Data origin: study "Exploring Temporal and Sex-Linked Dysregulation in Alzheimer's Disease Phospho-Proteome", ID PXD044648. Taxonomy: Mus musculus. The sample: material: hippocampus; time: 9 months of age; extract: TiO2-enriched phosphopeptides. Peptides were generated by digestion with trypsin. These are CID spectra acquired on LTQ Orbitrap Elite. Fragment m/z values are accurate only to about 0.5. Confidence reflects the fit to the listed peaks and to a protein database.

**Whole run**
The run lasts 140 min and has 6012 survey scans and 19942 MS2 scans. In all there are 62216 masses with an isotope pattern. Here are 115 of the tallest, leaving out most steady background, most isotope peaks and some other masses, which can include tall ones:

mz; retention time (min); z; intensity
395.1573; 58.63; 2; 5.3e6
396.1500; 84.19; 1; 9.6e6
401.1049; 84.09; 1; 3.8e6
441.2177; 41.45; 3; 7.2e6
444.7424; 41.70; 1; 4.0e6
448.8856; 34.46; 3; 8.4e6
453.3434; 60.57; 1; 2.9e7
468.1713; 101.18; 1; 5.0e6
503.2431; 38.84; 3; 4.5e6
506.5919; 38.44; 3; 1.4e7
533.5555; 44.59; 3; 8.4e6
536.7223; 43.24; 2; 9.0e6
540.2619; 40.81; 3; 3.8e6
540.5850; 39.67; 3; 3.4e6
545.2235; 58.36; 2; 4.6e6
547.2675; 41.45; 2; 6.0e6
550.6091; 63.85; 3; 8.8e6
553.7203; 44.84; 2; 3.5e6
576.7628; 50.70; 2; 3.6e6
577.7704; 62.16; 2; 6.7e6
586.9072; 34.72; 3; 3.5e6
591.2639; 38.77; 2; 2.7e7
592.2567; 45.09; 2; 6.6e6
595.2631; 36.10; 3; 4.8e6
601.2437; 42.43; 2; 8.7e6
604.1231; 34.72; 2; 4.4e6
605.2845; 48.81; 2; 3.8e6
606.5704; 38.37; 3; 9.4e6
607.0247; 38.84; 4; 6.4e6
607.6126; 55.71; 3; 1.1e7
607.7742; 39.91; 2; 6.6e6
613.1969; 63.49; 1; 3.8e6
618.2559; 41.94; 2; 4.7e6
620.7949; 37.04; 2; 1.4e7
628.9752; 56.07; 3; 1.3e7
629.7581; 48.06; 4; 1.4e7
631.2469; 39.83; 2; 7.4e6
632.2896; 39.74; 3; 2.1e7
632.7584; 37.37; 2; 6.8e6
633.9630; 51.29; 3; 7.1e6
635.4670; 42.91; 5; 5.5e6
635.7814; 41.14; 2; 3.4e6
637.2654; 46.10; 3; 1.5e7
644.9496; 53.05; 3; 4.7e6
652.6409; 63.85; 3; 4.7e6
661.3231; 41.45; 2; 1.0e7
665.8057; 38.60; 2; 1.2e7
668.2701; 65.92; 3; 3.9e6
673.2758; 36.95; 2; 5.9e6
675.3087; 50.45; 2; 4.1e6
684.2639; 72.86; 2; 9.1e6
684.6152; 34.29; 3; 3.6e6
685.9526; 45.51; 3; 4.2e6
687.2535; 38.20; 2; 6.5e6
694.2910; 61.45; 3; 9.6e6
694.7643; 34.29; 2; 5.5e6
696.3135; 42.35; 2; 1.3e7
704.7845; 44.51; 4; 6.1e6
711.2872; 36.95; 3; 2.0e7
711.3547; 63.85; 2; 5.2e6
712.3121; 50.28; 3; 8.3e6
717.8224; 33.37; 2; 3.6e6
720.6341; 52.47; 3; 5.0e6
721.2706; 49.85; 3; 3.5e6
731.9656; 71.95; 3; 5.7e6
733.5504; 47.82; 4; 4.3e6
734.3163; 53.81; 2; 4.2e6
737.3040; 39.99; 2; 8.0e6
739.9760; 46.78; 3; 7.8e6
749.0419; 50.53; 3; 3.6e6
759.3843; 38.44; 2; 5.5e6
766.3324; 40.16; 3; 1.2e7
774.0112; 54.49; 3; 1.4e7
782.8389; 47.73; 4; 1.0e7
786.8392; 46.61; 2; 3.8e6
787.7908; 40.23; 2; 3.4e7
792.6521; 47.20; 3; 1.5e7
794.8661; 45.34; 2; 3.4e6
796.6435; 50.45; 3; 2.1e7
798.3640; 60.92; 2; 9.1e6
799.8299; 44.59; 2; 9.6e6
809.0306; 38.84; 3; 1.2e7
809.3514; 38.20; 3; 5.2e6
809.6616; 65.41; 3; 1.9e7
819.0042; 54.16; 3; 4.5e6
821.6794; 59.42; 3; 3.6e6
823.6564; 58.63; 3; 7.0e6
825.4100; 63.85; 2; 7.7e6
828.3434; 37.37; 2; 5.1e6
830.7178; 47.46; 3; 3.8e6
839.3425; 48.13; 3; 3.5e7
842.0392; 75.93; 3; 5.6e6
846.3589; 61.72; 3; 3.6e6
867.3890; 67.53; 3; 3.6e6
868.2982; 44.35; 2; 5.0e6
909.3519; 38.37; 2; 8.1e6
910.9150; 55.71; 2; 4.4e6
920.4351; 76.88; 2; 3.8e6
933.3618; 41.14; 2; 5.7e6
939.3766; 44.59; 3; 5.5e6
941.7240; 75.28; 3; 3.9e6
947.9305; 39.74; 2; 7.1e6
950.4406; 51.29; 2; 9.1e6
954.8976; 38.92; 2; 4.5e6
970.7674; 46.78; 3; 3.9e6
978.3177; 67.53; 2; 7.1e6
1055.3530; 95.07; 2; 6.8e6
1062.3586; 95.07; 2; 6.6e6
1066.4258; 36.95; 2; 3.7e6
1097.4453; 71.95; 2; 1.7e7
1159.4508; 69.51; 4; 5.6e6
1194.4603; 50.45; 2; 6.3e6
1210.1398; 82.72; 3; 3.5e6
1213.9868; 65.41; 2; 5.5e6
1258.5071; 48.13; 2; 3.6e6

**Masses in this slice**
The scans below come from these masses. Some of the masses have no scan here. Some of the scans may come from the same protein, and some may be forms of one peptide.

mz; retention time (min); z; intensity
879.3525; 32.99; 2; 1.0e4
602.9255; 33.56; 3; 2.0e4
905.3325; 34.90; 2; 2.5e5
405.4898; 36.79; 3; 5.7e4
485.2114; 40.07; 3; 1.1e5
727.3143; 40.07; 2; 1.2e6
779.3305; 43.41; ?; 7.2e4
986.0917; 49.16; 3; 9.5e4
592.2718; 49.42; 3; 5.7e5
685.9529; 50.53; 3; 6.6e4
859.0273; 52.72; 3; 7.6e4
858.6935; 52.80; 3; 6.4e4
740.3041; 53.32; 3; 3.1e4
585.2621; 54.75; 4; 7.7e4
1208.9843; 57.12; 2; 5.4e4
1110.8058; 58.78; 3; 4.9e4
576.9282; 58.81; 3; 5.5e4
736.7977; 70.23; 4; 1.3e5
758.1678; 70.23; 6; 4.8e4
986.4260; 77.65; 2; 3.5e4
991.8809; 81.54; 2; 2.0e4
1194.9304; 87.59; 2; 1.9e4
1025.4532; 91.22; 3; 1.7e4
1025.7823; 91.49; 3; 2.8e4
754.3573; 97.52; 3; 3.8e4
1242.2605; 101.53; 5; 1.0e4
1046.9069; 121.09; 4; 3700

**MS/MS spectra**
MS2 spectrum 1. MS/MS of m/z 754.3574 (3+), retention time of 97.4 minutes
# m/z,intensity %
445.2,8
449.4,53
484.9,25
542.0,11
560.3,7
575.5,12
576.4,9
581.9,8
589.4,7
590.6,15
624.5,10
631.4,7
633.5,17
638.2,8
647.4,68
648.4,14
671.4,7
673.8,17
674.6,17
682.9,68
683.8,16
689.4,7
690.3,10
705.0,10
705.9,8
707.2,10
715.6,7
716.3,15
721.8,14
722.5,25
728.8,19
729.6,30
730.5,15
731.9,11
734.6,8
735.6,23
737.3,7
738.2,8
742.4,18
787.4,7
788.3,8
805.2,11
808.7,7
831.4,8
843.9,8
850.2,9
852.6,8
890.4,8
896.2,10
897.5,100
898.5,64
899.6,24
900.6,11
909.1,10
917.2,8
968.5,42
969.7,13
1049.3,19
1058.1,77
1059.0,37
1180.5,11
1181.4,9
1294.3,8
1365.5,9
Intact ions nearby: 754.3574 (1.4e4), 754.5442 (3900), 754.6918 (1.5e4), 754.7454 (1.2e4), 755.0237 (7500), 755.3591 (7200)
Likeliest peptide: ASTFC[Carbamidomethyl]GT[Phospho]PDYIAPEILQGLK [tentative]; alternatively AS[Phospho]TFC[Carbamidomethyl]GTPDYIAPEILQGLK [doubtful]; alternatively AST[Phospho]FC[Carbamidomethyl]GTPDYIAPEILQGLK [doubtful]
Source protein: Protein kinase C delta type (Prkcd, P28867)
Assignments (top candidate):
mz,ion
445.2,y4
671.4,y6
897.5,y8
449.4,y8²⁺
968.5,y9
484.9,y9²⁺
728.8,y13²⁺
805.2,b7
1180.5,b10
590.6,b10²⁺
647.4,b11²⁺
682.9,b12²⁺
852.6,b15²⁺
909.1,b16²⁺
1058.1,b19²⁺
707.2,b7-H3PO4
581.9,b10-H2O²⁺
673.8,b12-H2O²⁺
722.5,b13-H2O²⁺
721.8,p-H3PO4³⁺
898.5,y8 iso1
969.7,y9 iso1
1181.4,b10 iso1

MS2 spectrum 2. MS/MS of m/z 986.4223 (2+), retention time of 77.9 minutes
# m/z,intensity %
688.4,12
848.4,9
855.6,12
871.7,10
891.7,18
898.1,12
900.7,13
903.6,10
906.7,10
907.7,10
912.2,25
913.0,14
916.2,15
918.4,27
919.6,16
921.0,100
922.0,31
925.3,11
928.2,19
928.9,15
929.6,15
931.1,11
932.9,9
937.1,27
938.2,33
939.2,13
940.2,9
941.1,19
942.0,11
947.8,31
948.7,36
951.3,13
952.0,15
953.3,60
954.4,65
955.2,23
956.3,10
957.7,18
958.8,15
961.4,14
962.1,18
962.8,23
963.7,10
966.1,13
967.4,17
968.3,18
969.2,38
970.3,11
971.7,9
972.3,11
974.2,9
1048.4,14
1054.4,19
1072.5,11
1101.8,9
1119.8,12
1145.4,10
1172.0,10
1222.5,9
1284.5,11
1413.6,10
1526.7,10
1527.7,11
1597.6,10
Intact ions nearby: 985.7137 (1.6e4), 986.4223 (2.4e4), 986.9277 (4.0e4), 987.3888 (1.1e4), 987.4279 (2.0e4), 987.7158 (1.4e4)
Likeliest peptide: ITVNGDS[Phospho]SAETEELANEI [tentative]; alternatively ITVNGDSS[Phospho]AETEELANEI [tentative]; alternatively IT[Phospho]VNGDSSAETEELANEI [doubtful]
Source protein: N-alpha-acetyltransferase 15, NatA auxiliary subunit (Naa15, Q80UM3)
Assignments (top candidate):
mz,ion
688.4,y6
918.4,y8
925.3,b9
1054.4,b10
1284.5,b12
1413.6,b13
1526.7,b14
1597.6,b15
919.6,y8 iso1

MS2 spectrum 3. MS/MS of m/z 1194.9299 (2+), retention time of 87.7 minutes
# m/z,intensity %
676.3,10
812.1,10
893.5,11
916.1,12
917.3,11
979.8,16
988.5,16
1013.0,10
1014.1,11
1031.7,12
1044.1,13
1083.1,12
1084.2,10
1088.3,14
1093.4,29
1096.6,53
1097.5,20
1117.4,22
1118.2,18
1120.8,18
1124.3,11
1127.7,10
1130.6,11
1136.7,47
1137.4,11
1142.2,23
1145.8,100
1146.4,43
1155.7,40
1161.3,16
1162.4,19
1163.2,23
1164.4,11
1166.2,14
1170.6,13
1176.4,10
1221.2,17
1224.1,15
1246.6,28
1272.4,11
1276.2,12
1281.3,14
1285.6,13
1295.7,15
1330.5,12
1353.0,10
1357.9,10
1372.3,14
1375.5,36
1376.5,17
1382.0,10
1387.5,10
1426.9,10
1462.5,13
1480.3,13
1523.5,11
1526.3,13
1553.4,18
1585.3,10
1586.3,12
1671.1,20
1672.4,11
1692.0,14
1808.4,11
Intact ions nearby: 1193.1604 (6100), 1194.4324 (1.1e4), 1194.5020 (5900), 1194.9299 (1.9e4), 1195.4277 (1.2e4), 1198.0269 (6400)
Likeliest peptide: FVEWLQNAEEES[Phospho]ES[Phospho]EGEES with an M+1 precursor [tentative]; alternatively FVEWLQNAEEESES[Phospho]EGEES[Phospho] with an M+1 precursor [doubtful]; alternatively FVEWLQNAEEES[Phospho]ESEGEES[Phospho] with an M+1 precursor [doubtful]
Source protein: eIF5-mimic protein 1 (Bzw2, Q91VK1), if the peptide is right
Assignments (top candidate):
mz,ion
1142.2,y9
1585.3,y13
988.5,b8
1117.4,b9
1246.6,b10
1375.5,b11
1145.8,p-H3PO4²⁺
1118.2,b9 iso1
1376.5,b11 iso1
1586.3,y13 iso1

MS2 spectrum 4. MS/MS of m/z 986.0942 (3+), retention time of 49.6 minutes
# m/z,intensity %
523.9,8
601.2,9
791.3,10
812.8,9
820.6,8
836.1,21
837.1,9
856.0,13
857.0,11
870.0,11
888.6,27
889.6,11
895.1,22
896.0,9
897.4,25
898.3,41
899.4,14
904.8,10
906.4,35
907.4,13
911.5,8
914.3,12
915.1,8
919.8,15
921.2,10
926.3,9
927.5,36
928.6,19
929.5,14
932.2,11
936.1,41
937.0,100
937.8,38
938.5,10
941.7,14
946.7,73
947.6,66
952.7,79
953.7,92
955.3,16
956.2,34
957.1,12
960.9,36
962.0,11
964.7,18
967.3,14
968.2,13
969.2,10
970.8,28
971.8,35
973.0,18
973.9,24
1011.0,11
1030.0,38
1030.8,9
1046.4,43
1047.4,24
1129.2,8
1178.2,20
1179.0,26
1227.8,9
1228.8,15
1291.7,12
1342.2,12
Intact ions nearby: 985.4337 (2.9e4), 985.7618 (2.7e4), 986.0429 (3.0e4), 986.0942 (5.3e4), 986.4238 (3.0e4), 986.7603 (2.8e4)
Likeliest peptide: EDQSNHSTDDRSPDIQSAGGIPEQGC[Carbamidomethyl]R [doubtful]
Source protein: Centrosome-associated protein 350 (Cep350, E9Q309), if the peptide is right
Assignments:
mz,ion
914.3,y17²⁺
971.8,y18²⁺

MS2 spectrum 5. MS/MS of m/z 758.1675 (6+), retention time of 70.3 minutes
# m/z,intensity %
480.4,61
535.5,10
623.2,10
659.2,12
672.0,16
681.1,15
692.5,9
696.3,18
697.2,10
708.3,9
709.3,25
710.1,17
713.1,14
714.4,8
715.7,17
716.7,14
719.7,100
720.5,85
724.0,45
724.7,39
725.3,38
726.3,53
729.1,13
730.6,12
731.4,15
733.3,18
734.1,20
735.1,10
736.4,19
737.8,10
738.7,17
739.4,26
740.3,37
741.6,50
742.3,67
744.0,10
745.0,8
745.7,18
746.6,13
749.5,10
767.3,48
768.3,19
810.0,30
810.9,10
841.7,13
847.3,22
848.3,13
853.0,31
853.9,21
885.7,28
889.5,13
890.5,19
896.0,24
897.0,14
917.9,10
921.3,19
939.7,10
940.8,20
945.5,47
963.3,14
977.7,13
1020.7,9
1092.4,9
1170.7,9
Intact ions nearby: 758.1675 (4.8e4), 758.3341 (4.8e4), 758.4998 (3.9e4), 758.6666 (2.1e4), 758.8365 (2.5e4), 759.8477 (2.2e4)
Likeliest peptide: T[Phospho]ASEPPLAPPVSEEEDEEEEEEEDDNEPPPVIAPRPEHTK [tentative]; alternatively TAS[Phospho]EPPLAPPVSEEEDEEEEEEEDDNEPPPVIAPRPEHTK [doubtful]
Source protein: Serine/threonine-protein kinase PAK 3 (Pak3, Q61036)
Assignments (top candidate):
mz,ion
767.3,y6
810.0,y21³⁺
853.0,y22³⁺
847.3,b8
749.5,y6-H2O or b8-H3PO4
742.3,p-H3PO4⁶⁺
768.3,y6 iso1
848.3,b8 iso1

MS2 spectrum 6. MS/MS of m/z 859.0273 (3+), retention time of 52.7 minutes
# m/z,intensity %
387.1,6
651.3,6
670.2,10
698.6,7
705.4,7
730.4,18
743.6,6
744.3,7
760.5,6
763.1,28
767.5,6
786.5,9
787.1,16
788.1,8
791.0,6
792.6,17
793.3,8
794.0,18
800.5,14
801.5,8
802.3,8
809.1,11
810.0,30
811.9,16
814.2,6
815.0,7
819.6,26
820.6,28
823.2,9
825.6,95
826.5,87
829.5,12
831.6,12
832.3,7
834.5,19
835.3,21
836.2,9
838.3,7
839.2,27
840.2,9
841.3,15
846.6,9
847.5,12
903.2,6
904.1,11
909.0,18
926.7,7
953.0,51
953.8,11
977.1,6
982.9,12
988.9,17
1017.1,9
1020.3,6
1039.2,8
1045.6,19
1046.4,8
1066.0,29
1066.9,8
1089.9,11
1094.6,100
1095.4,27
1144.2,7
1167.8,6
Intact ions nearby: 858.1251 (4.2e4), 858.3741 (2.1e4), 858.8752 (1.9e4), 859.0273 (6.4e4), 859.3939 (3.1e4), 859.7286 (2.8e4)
Likeliest peptide: SEAVGPEPGSS[Phospho]GEETS[Phospho]DAVVPEKR with an M+1 precursor [doubtful]; alternatively SEAVGPEPGS[Phospho]SGEETS[Phospho]DAVVPEKR with an M+1 precursor [doubtful]; alternatively SEAVGPEPGSSGEET[Phospho]S[Phospho]DAVVPEKR with an M+1 precursor [doubtful]; alternatively SEAVGPEPGS[Phospho]S[Phospho]GEETSDAVVPEKR with an M+1 precursor [doubtful]
Source protein: Protein FAM13C (Fam13c, Q9DBR2), if the peptide is right
Assignments (top candidate):
mz,ion
953.0,y17²⁺
1066.0,y19²⁺
1094.6,y20²⁺
1144.2,y21²⁺
387.1,b4
670.2,b7
767.5,b8
831.6,b16²⁺
1045.6,y20-H3PO4²⁺
904.1,y17-H3PO4²⁺ or y16²⁺
825.6,p-H3PO4³⁺

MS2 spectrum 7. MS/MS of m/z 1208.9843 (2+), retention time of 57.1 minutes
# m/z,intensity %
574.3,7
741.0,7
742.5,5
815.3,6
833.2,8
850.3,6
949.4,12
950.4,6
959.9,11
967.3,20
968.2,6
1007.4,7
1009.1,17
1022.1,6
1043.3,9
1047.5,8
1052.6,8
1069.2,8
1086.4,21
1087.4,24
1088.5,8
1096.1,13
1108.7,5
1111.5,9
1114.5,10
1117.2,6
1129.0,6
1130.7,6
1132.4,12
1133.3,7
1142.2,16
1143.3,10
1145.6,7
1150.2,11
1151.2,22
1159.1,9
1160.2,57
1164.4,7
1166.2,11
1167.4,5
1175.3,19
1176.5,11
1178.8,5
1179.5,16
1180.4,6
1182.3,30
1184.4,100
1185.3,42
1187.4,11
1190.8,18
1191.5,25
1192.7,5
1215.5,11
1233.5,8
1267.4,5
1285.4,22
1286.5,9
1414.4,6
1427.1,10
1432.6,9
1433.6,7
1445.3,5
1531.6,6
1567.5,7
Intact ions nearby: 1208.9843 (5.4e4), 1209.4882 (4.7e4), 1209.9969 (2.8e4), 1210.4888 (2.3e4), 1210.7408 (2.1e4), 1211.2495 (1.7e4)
Likeliest peptide: EPSSPGTDDVFTPGSSDS[Phospho]PSSQR [leaning]; alternatively EPSSPGTDDVFTPGSS[Phospho]DSPSSQR [doubtful]; alternatively EPSSPGTDDVFTPGS[Phospho]SDSPSSQR [doubtful]
Source protein: Sodium/hydrogen exchanger 1 (Slc9a1, Q61165)
Assignments (top candidate):
mz,ion
574.3,y5
1087.4,y10
1184.4,y11
1285.4,y12
1432.6,y13
1531.6,y14
1009.1,y19²⁺
1052.6,y20²⁺
1096.1,y21²⁺
1132.4,b11
1233.5,b12
1086.4,y11-H3PO4
1167.4,y11-NH3
1187.4,y12-H3PO4
1267.4,y12-H2O
1414.4,y13-H2O
967.3,b10-H2O
1114.5,b11-H2O
1215.5,b12-H2O
1160.2,p-H3PO4²⁺
968.2,b10-H2O iso1
1088.5,y10 iso1
1133.3,b11 iso1
1185.3,y11 iso1
1286.5,y12 iso1

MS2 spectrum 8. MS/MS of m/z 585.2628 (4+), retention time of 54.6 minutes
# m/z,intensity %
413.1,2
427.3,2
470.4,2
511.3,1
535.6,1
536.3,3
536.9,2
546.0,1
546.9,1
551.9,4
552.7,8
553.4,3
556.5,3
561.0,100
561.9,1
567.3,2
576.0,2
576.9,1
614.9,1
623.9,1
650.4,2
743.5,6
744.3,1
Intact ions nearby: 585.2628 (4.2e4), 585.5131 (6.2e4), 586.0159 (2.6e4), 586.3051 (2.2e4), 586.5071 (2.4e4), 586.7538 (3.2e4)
Likeliest peptide: HSAPS[Phospho]PPVSVGSEEHPHS[Phospho]VLK [doubtful]; alternatively HSAPS[Phospho]PPVSVGS[Phospho]EEHPHSVLK [doubtful]; alternatively HSAPS[Phospho]PPVS[Phospho]VGSEEHPHSVLK [doubtful]; alternatively HS[Phospho]APSPPVSVGSEEHPHS[Phospho]VLK [doubtful]
Source protein: Purine-rich element-binding protein gamma (Purg, Q8R4E6), if the peptide is right
Assignments (top candidate):
mz,ion
561.0,p-H3PO4⁴⁺

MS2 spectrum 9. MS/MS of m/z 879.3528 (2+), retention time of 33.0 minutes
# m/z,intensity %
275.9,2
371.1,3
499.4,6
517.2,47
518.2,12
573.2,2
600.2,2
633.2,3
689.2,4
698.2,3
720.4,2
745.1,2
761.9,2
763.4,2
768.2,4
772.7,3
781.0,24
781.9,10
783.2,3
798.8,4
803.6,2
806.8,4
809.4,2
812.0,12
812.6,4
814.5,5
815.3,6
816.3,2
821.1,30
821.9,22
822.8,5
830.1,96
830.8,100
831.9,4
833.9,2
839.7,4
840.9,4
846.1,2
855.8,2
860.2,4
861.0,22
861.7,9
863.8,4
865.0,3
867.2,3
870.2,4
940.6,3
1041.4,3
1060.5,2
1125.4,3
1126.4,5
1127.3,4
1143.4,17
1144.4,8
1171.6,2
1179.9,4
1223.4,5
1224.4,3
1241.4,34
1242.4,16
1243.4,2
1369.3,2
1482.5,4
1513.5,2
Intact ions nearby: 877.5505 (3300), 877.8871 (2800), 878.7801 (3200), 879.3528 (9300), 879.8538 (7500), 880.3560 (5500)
Likeliest peptide: RSSS[Phospho]AENQEGDPGTDK [doubtful]; alternatively RSS[Phospho]SAENQEGDPGTDK [doubtful]; alternatively RS[Phospho]SSAENQEGDPGTDK [doubtful]
Source protein: Histone-lysine N-methyltransferase NSD2 (Nsd2, Q8BVE8)
Assignments (top candidate):
mz,ion
517.2,y5
689.2,y7
1060.5,y10
698.2,b6
1126.4,b10
1241.4,b11
600.2,b6-H3PO4
1143.4,b11-H3PO4
1223.4,b11-H2O
1513.5,b15-H3PO4
1041.4,a9
830.8,p-H3PO4²⁺
518.2,y5 iso1
1127.3,b10 iso1
1144.4,b11-H3PO4 iso1

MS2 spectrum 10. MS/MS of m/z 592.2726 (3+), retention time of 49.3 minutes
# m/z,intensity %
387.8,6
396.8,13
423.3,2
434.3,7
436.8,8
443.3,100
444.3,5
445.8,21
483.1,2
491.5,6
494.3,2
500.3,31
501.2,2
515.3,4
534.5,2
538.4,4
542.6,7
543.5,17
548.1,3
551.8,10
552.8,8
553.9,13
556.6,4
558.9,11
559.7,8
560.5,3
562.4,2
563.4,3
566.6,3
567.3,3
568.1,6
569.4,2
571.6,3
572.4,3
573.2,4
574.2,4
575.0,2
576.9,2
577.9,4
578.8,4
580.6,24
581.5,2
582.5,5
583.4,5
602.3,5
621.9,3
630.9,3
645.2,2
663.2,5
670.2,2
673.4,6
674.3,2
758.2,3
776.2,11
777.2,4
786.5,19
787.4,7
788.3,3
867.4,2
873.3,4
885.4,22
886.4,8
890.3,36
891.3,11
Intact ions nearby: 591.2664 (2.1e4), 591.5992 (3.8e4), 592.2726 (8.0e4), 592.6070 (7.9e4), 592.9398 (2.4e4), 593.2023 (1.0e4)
Likeliest peptide: SHSS[Phospho]PSLNPDASPVTAK [tentative]; alternatively S[Phospho]HSSPSLNPDASPVTAK [doubtful]; alternatively SHS[Phospho]SPSLNPDASPVTAK [doubtful]
Source protein: PH and SEC7 domain-containing protein 3 (Psd3, Q2PFD7)
Assignments (top candidate):
mz,ion
515.3,y5
602.3,y6
673.4,y7
885.4,y9
443.3,y9²⁺
500.3,y10²⁺
663.2,b6
776.2,b7
890.3,b8
445.8,b8²⁺
551.8,b10²⁺
396.8,b8-H3PO4²⁺
436.8,b8-H2O²⁺
538.4,b11-H3PO4²⁺
674.3,y7 iso1
777.2,b7 iso1
886.4,y9 iso1
891.3,b8 iso1

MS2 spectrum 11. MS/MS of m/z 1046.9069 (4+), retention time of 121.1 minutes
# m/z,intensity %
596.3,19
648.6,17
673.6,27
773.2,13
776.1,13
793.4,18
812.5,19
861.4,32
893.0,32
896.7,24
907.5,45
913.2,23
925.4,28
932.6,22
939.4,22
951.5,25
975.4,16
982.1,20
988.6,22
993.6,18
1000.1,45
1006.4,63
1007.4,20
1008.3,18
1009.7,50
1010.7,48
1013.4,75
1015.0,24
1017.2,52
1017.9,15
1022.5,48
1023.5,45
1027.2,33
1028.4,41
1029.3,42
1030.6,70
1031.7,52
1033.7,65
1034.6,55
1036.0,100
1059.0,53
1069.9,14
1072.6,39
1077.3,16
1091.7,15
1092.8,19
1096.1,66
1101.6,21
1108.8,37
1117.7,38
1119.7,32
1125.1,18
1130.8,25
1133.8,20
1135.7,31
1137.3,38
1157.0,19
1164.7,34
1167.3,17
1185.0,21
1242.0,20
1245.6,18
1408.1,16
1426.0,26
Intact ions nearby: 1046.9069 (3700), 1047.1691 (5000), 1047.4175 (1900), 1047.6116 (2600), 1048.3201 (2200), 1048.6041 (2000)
Likeliest peptide: unknown

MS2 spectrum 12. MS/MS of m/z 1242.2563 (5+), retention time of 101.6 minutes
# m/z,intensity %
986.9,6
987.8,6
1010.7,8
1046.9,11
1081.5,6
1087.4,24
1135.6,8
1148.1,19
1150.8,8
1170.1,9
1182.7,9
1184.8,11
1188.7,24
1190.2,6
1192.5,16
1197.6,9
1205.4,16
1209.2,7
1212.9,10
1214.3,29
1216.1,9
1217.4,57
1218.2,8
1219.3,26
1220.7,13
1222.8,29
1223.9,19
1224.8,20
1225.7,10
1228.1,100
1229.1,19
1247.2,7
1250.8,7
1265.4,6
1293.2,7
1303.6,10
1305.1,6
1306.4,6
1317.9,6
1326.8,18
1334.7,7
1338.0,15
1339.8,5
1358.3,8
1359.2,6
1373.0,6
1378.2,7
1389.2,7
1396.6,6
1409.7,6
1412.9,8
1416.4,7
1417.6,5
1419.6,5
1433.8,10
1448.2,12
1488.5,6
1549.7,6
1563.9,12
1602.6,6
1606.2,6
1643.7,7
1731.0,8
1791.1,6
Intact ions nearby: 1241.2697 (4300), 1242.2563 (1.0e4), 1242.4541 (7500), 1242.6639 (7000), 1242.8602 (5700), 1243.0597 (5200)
Likeliest peptide: unassigned

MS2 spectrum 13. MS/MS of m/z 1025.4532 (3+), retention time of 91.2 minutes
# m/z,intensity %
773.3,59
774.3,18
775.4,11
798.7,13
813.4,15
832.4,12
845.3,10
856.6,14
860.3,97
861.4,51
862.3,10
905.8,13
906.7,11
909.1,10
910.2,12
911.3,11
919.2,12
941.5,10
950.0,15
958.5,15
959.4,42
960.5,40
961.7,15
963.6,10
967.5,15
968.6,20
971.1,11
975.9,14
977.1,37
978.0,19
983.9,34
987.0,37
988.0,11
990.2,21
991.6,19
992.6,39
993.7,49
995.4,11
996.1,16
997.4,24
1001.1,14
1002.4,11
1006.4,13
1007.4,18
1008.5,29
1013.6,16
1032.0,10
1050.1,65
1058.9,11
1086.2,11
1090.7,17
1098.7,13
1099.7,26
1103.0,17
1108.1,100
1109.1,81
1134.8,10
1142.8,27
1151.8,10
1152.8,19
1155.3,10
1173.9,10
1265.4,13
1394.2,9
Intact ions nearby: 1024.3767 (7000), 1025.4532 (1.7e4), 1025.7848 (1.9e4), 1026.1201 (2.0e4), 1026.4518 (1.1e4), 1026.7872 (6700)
Likeliest peptide: IYIDS[Phospho]PTNTSISAAS[Phospho]FSSLVSPQGGDGSR [doubtful]; alternatively IYIDS[Phospho]PTNTSISAASFS[Phospho]SLVSPQGGDGSR [doubtful]; alternatively IYIDS[Phospho]PTNTSIS[Phospho]AASFSSLVSPQGGDGSR [doubtful]; alternatively IYIDS[Phospho]PTNTS[Phospho]ISAASFSSLVSPQGGDGSR [doubtful]
Source protein: Sphingomyelin phosphodiesterase 3 (Smpd3, Q9JJY3), if the peptide is right
Assignments (top candidate):
mz,ion
773.3,y8
860.3,y9
959.4,y10
995.4,y20²⁺
958.5,b17²⁺
1108.1,b20²⁺
1058.9,b20-H3PO4²⁺ or b19²⁺
1103.0,y22²⁺ or b21-H3PO4²⁺
992.6,p-H3PO4³⁺
774.3,y8 iso1
861.4,y9 iso1

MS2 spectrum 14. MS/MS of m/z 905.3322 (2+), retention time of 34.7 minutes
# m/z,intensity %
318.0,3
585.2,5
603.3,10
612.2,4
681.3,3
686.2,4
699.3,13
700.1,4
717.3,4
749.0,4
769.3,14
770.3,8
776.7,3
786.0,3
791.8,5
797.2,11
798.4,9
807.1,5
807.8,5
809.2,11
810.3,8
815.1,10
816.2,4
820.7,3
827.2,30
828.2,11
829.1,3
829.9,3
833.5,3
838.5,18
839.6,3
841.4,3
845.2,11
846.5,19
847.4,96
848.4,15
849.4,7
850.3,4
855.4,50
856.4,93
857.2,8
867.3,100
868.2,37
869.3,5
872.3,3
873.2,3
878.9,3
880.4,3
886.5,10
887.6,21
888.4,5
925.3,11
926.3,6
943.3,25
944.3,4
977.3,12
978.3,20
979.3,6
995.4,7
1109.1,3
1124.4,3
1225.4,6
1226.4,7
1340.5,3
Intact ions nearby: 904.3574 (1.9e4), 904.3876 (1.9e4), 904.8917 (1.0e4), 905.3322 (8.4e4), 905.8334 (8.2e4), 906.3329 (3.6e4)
Likeliest peptide: SQS[Phospho]SDTEQPS[Phospho]PTSGGGK [leaning]; alternatively SQSS[Phospho]DTEQPS[Phospho]PTSGGGK [doubtful]; alternatively S[Phospho]QSSDTEQPS[Phospho]PTSGGGK [doubtful]
Source protein: Eukaryotic translation initiation factor 4B (Eif4b, Q8BGD9)
Assignments (top candidate):
mz,ion
318.0,y4
603.3,y7
867.3,y9
995.4,y10
1124.4,y11
1225.4,y12
1340.5,y13
585.2,b5
686.2,b6
815.1,b7
943.3,b8
769.3,y9-H3PO4
978.3,y10-NH3
717.3,b7-H3PO4
797.2,b7-H2O
845.2,b8-H3PO4
925.3,b8-H2O
856.4,p-H3PO4²⁺
816.2,b7 iso1
868.2,y9 iso1
944.3,b8 iso1
979.3,y10-NH3 iso1

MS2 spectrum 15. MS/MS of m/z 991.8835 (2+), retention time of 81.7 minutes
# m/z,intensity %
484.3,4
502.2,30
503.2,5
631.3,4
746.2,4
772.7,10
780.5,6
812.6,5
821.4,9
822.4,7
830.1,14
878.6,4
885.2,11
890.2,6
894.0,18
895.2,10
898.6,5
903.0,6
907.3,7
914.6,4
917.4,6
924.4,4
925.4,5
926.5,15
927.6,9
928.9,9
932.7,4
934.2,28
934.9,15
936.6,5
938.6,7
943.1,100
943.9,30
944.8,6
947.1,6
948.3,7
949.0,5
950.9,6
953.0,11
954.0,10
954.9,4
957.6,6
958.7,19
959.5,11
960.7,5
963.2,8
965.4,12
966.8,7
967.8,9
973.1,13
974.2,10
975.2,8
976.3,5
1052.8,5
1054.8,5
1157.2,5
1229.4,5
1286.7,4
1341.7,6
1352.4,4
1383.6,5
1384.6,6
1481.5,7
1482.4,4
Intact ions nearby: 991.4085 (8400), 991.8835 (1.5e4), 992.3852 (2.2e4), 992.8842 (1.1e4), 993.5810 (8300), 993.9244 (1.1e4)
Likeliest peptide: LLDWNS[Phospho]FNS[Phospho]DEPETR [confident]
Source protein: C2 calcium-dependent domain containing 5 (C2cd5, A0A0N4SW58)
Assignments:
mz,ion
502.2,y4
631.3,y5
746.2,y6
821.4,y12²⁺
1352.4,b10
1481.5,b11
484.3,y4-H2O
830.1,y13-H3PO4²⁺
926.5,y14-H2O²⁺
1383.6,b11-H3PO4
943.1,p-H3PO4²⁺
503.2,y4 iso1
1482.4,b11 iso1

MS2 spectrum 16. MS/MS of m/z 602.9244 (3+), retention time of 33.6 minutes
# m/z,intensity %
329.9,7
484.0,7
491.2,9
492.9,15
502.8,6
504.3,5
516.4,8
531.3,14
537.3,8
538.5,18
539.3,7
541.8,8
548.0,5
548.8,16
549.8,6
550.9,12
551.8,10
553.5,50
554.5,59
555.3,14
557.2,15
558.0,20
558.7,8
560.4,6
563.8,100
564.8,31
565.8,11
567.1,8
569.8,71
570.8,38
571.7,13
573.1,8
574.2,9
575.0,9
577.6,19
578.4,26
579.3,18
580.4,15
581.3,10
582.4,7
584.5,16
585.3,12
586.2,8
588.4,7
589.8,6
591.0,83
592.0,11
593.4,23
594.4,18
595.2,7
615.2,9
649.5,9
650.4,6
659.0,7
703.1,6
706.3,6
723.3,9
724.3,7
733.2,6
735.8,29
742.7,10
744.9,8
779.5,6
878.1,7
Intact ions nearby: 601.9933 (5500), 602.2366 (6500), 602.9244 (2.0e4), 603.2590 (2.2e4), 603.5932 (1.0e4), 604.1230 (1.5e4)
Likeliest peptide: SRTGSESS[Phospho]QTGASATSGR [tentative]; alternatively SRTGSESSQT[Phospho]GASATSGR [doubtful]; alternatively SRTGSES[Phospho]SQTGASATSGR [doubtful]; alternatively SRTGS[Phospho]ESSQTGASATSGR [doubtful]
Source protein: Eukaryotic translation initiation factor 4B (Eif4b, Q8BGD9)
Assignments (top candidate):
mz,ion
491.2,y5
578.4,y6
649.5,y7
706.3,y8
574.2,y17³⁺
615.2,b12²⁺
659.0,b13²⁺
744.9,b15²⁺

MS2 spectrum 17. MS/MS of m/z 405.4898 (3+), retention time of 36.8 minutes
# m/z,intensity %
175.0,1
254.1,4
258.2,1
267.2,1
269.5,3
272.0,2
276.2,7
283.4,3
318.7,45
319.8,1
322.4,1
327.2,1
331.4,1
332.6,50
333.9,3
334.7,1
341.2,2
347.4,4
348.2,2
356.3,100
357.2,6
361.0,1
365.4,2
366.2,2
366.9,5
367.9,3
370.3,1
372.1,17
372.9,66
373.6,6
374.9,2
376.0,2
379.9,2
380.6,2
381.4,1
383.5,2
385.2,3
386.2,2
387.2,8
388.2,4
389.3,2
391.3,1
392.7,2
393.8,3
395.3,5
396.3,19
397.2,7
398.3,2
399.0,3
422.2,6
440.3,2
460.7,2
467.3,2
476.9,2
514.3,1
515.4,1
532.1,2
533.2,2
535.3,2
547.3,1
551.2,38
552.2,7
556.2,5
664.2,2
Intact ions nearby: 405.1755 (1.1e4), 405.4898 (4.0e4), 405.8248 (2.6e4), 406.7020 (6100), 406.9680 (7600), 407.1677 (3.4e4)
Likeliest peptide: HYS[Phospho]PVEC[Carbamidomethyl]DK [fairly confident]; alternatively HY[Phospho]SPVEC[Carbamidomethyl]DK [doubtful]
Source protein: Disks large homolog 2 (Dlg2, Q91XM9)
Assignments (top candidate):
mz,ion
422.2,y3
551.2,y4
276.2,y4²⁺
664.2,b5
332.6,b5²⁺
372.9,p-H3PO4³⁺
552.2,y4 iso1

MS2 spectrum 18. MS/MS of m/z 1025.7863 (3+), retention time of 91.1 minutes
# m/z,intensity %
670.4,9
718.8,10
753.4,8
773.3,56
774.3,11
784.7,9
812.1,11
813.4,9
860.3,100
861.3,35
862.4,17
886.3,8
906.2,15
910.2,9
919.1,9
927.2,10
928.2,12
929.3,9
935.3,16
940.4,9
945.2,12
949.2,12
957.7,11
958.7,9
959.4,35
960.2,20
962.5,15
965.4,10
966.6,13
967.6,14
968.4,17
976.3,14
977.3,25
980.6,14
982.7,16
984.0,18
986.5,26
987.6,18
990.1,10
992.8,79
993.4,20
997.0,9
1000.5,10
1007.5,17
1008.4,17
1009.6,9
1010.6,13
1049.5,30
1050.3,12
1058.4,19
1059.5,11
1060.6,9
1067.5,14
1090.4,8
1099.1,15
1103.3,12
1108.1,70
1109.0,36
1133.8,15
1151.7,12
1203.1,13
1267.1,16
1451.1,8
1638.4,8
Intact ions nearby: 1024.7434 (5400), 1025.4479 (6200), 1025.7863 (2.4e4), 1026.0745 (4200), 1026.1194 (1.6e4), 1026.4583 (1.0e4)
Likeliest peptide: IYIDS[Phospho]PTNTS[Phospho]ISAASFSSLVSPQGGDGSR with an M+1 precursor [doubtful]; alternatively IYIDS[Phospho]PTNTSISAASFS[Phospho]SLVSPQGGDGSR with an M+1 precursor [doubtful]; alternatively IYIDS[Phospho]PTNTSISAAS[Phospho]FSSLVSPQGGDGSR with an M+1 precursor [doubtful]; alternatively IYIDS[Phospho]PTNTSIS[Phospho]AASFSSLVSPQGGDGSR with an M+1 precursor [doubtful]
Source protein: Sphingomyelin phosphodiesterase 3 (Smpd3, Q9JJY3), if the peptide is right
Assignments (top candidate):
mz,ion
773.3,y8
860.3,y9
959.4,y10
812.1,y17²⁺
1103.3,y22²⁺
1058.4,b19²⁺
1108.1,b20²⁺
1151.7,b21²⁺
997.0,y21-H3PO4²⁺
886.3,b8-H3PO4
1049.5,b19-H2O²⁺
1099.1,b20-H2O²⁺
992.8,p-H3PO4³⁺
774.3,y8 iso1
861.3,y9 iso1
960.2,y10 iso1

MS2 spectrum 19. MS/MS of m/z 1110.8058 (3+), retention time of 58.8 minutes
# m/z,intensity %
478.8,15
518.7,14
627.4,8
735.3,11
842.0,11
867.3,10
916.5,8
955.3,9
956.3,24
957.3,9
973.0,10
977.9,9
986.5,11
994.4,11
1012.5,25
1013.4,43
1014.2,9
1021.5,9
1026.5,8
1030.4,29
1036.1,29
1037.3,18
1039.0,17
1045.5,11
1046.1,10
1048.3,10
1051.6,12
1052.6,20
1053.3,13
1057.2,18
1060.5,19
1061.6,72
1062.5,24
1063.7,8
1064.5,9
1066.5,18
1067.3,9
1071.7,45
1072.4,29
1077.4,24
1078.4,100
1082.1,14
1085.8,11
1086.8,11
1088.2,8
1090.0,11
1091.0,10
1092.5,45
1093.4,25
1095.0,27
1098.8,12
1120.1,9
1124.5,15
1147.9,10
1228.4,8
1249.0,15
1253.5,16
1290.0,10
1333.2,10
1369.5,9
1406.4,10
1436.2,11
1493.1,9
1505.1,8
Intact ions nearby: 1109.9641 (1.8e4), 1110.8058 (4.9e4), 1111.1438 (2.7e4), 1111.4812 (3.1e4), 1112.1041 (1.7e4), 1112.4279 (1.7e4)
Likeliest peptide: GEGES[Phospho]PPVNGTDEAAGATGDAIEPAPPSQEAEAK with an M+1 precursor [doubtful]; alternatively GEGESPPVN[Deamidated]GTDEAAGAT[Phospho]GDAIEPAPPSQEAEAK [doubtful]
Source protein: MARCKS-related protein (Marcksl1, P28667), if the peptide is right
Assignments (top candidate):
mz,ion
956.3,y9
478.8,y9²⁺
1124.5,y11
1253.5,y12
627.4,y12²⁺
955.3,y20²⁺
1249.0,y26²⁺
1039.0,b22²⁺
735.3,b8-H3PO4
957.3,y9 iso1

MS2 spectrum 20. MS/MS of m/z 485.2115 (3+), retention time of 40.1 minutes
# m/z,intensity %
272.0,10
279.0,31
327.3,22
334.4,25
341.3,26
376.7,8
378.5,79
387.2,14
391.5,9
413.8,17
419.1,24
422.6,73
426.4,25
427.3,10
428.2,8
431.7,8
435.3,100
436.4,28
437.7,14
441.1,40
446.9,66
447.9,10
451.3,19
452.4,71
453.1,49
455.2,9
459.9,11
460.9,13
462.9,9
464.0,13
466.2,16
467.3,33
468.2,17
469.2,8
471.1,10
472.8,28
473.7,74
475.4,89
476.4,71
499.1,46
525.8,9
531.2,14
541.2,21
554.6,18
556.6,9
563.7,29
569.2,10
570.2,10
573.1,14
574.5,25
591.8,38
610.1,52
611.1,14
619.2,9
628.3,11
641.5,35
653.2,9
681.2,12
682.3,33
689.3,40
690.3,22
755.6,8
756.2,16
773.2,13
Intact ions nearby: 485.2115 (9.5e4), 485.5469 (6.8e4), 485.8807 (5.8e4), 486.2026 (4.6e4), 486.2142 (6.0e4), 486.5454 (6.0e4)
Likeliest peptide: GDVTAEEAAGAS[Phospho]PAK [confident]
Source protein: MARCKS-related protein (Marcksl1, P28667)
Assignments:
mz,ion
610.1,y6
681.2,y7
341.3,y7²⁺
376.7,y8²⁺
441.1,y9²⁺
541.2,y11²⁺
591.8,y12²⁺
641.5,y13²⁺
272.0,b3
573.1,b6
773.2,b8
387.2,b8²⁺
422.6,b9²⁺
451.3,b10²⁺
455.2,y5-H3PO4
452.4,p-H3PO4³⁺
611.1,y6 iso1

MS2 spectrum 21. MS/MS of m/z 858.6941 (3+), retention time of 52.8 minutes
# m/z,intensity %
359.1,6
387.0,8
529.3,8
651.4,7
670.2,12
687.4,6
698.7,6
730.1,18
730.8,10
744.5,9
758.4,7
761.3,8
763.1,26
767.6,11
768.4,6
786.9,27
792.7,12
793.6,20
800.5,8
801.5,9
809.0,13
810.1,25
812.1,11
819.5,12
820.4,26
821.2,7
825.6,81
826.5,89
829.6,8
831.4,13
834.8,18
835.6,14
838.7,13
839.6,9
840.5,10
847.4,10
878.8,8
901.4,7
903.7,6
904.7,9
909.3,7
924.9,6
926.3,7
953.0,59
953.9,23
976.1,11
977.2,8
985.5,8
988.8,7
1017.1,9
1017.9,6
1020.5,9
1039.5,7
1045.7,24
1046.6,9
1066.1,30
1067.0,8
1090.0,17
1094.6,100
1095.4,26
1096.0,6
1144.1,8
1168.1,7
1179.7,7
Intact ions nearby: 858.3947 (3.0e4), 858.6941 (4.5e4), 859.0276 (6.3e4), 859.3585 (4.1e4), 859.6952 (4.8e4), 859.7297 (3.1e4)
Likeliest peptide: SEAVGPEPGS[Phospho]SGEETS[Phospho]DAVVPEKR [doubtful]; alternatively SEAVGPEPGSS[Phospho]GEETS[Phospho]DAVVPEKR [doubtful]; alternatively SEAVGPEPGS[Phospho]S[Phospho]GEETSDAVVPEKR [doubtful]; alternatively SEAVGPEPGS[Phospho]SGEET[Phospho]SDAVVPEKR [doubtful]
Source protein: Protein FAM13C (Fam13c, Q9DBR2), if the peptide is right
Assignments (top candidate):
mz,ion
529.3,y4
792.7,y14²⁺
904.7,y16²⁺
953.0,y17²⁺
1066.1,y19²⁺
1094.6,y20²⁺
1144.1,y21²⁺
763.1,y21³⁺
1179.7,y22²⁺
786.9,y22³⁺
387.0,b4
670.2,b7
831.4,b16²⁺
1045.7,y20-H3PO4²⁺
698.7,b15-H3PO4²⁺
359.1,a4
826.5,p-H3PO4³⁺

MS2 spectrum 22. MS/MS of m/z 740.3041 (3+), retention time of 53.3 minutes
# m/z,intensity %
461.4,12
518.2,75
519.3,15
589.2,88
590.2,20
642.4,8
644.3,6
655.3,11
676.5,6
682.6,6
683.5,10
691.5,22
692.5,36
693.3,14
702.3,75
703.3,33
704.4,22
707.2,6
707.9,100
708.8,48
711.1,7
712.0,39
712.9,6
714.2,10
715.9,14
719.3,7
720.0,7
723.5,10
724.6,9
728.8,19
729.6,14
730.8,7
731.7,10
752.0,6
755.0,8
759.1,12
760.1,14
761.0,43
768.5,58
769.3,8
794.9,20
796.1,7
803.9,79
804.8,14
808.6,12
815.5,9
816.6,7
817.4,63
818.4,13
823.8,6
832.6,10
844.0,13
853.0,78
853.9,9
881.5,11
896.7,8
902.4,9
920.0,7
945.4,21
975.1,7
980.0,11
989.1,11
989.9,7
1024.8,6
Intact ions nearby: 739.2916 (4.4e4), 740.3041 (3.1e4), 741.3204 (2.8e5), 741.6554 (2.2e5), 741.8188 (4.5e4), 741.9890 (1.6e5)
Likeliest peptide: not identified

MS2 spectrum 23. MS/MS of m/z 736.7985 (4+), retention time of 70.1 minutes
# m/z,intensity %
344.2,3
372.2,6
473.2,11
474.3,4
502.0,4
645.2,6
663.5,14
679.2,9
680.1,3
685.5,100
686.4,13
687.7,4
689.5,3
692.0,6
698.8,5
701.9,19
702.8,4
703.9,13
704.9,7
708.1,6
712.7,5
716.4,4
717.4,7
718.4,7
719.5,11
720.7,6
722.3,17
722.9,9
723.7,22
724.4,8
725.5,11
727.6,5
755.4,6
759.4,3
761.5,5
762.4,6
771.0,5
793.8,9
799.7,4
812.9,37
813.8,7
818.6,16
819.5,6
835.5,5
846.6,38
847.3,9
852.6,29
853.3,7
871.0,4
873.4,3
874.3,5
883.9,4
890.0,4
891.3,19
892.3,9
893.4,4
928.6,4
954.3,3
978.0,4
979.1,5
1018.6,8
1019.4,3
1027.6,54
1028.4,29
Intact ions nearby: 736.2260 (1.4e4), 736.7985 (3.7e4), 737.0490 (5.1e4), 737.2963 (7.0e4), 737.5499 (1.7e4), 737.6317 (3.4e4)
Likeliest peptide: EFITGDVEPTDAESAWHS[Phospho]ENEEEDK [tentative]; alternatively EFITGDVEPTDAES[Phospho]AWHSENEEEDK [tentative]
Source protein: Nucleosome assembly protein 1-like 4 (Nap1l4, Q78ZA7)
Assignments (top candidate):
mz,ion
771.0,y12²⁺
835.5,y13²⁺
871.0,y14²⁺
1027.6,y17²⁺
685.5,y17³⁺
852.6,y22³⁺
663.5,b6
762.4,b7
891.3,b8
812.9,y21-H2O³⁺
846.6,y22-H2O³⁺
372.2,b3-H2O
473.2,b4-H2O
645.2,b6-H2O
873.4,b8-H2O
978.0,b18-H3PO4²⁺
474.3,b4-H2O iso1

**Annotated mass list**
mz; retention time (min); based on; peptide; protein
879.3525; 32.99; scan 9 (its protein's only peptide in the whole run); RSSS[Phospho]AENQEGDPGTDK (site uncertain); Nsd2 (rests on one peptide)
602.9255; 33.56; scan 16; SRTGSESS[Phospho]QTGASATSGR (site uncertain); Eif4b
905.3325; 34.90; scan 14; SQS[Phospho]SDTEQPS[Phospho]PTSGGGK (site uncertain); Eif4b
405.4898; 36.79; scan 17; HYS[Phospho]PVEC[Carbamidomethyl]DK (site uncertain); Dlg2
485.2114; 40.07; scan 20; GDVTAEEAAGAS[Phospho]PAK; Marcksl1
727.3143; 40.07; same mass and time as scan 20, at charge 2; GDVTAEEAAGAS[Phospho]PAK; Marcksl1
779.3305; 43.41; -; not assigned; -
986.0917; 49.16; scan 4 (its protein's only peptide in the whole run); EDQSNHSTDDRSPDIQSAGGIPEQGC[Carbamidomethyl]R (only a guess); Cep350, if the peptide is right (rests on one peptide)
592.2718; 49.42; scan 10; SHSS[Phospho]PSLNPDASPVTAK (site uncertain); Psd3
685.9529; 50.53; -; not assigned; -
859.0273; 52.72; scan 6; SEAVGPEPGSS[Phospho]GEETS[Phospho]DAVVPEKR with an M+1 precursor (only a guess); Fam13c, if the peptide is right
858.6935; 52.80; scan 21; SEAVGPEPGS[Phospho]SGEETS[Phospho]DAVVPEKR (only a guess); Fam13c, if the peptide is right
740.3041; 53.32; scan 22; not assigned; -
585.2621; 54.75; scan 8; HSAPS[Phospho]PPVSVGSEEHPHS[Phospho]VLK (only a guess); Purg, if the peptide is right
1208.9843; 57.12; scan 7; EPSSPGTDDVFTPGSSDS[Phospho]PSSQR (site uncertain); Slc9a1
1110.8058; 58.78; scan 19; GEGES[Phospho]PPVNGTDEAAGATGDAIEPAPPSQEAEAK with an M+1 precursor (only a guess); Marcksl1, if the peptide is right
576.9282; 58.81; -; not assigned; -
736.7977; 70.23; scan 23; EFITGDVEPTDAESAWHS[Phospho]ENEEEDK (site uncertain); Nap1l4
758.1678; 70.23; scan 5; T[Phospho]ASEPPLAPPVSEEEDEEEEEEEDDNEPPPVIAPRPEHTK (site uncertain); Pak3
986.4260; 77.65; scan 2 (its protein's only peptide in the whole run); ITVNGDS[Phospho]SAETEELANEI (site uncertain); Naa15 (rests on one peptide)
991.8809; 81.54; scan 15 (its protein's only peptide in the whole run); LLDWNS[Phospho]FNS[Phospho]DEPETR; C2cd5 (rests on one peptide)
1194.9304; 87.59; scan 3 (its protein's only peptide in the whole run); FVEWLQNAEEES[Phospho]ES[Phospho]EGEES with an M+1 precursor (uncertain); Bzw2, if the peptide is right (rests on one peptide)
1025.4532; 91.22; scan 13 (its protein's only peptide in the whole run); IYIDS[Phospho]PTNTSISAAS[Phospho]FSSLVSPQGGDGSR (only a guess); Smpd3, if the peptide is right (rests on one peptide)
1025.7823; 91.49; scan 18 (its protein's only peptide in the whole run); IYIDS[Phospho]PTNTS[Phospho]ISAASFSSLVSPQGGDGSR with an M+1 precursor (only a guess); Smpd3, if the peptide is right (rests on one peptide)
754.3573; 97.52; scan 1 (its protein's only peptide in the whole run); ASTFC[Carbamidomethyl]GT[Phospho]PDYIAPEILQGLK (site uncertain); Prkcd (rests on one peptide)
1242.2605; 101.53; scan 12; not assigned; -
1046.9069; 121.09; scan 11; not assigned; -

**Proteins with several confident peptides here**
- Scans 14 and 16: 2 peptides of Eukaryotic translation initiation factor 4B (Eif4b, Q8BGD9). These scans cover residues 418-435 and 495-511 of its 611 residues.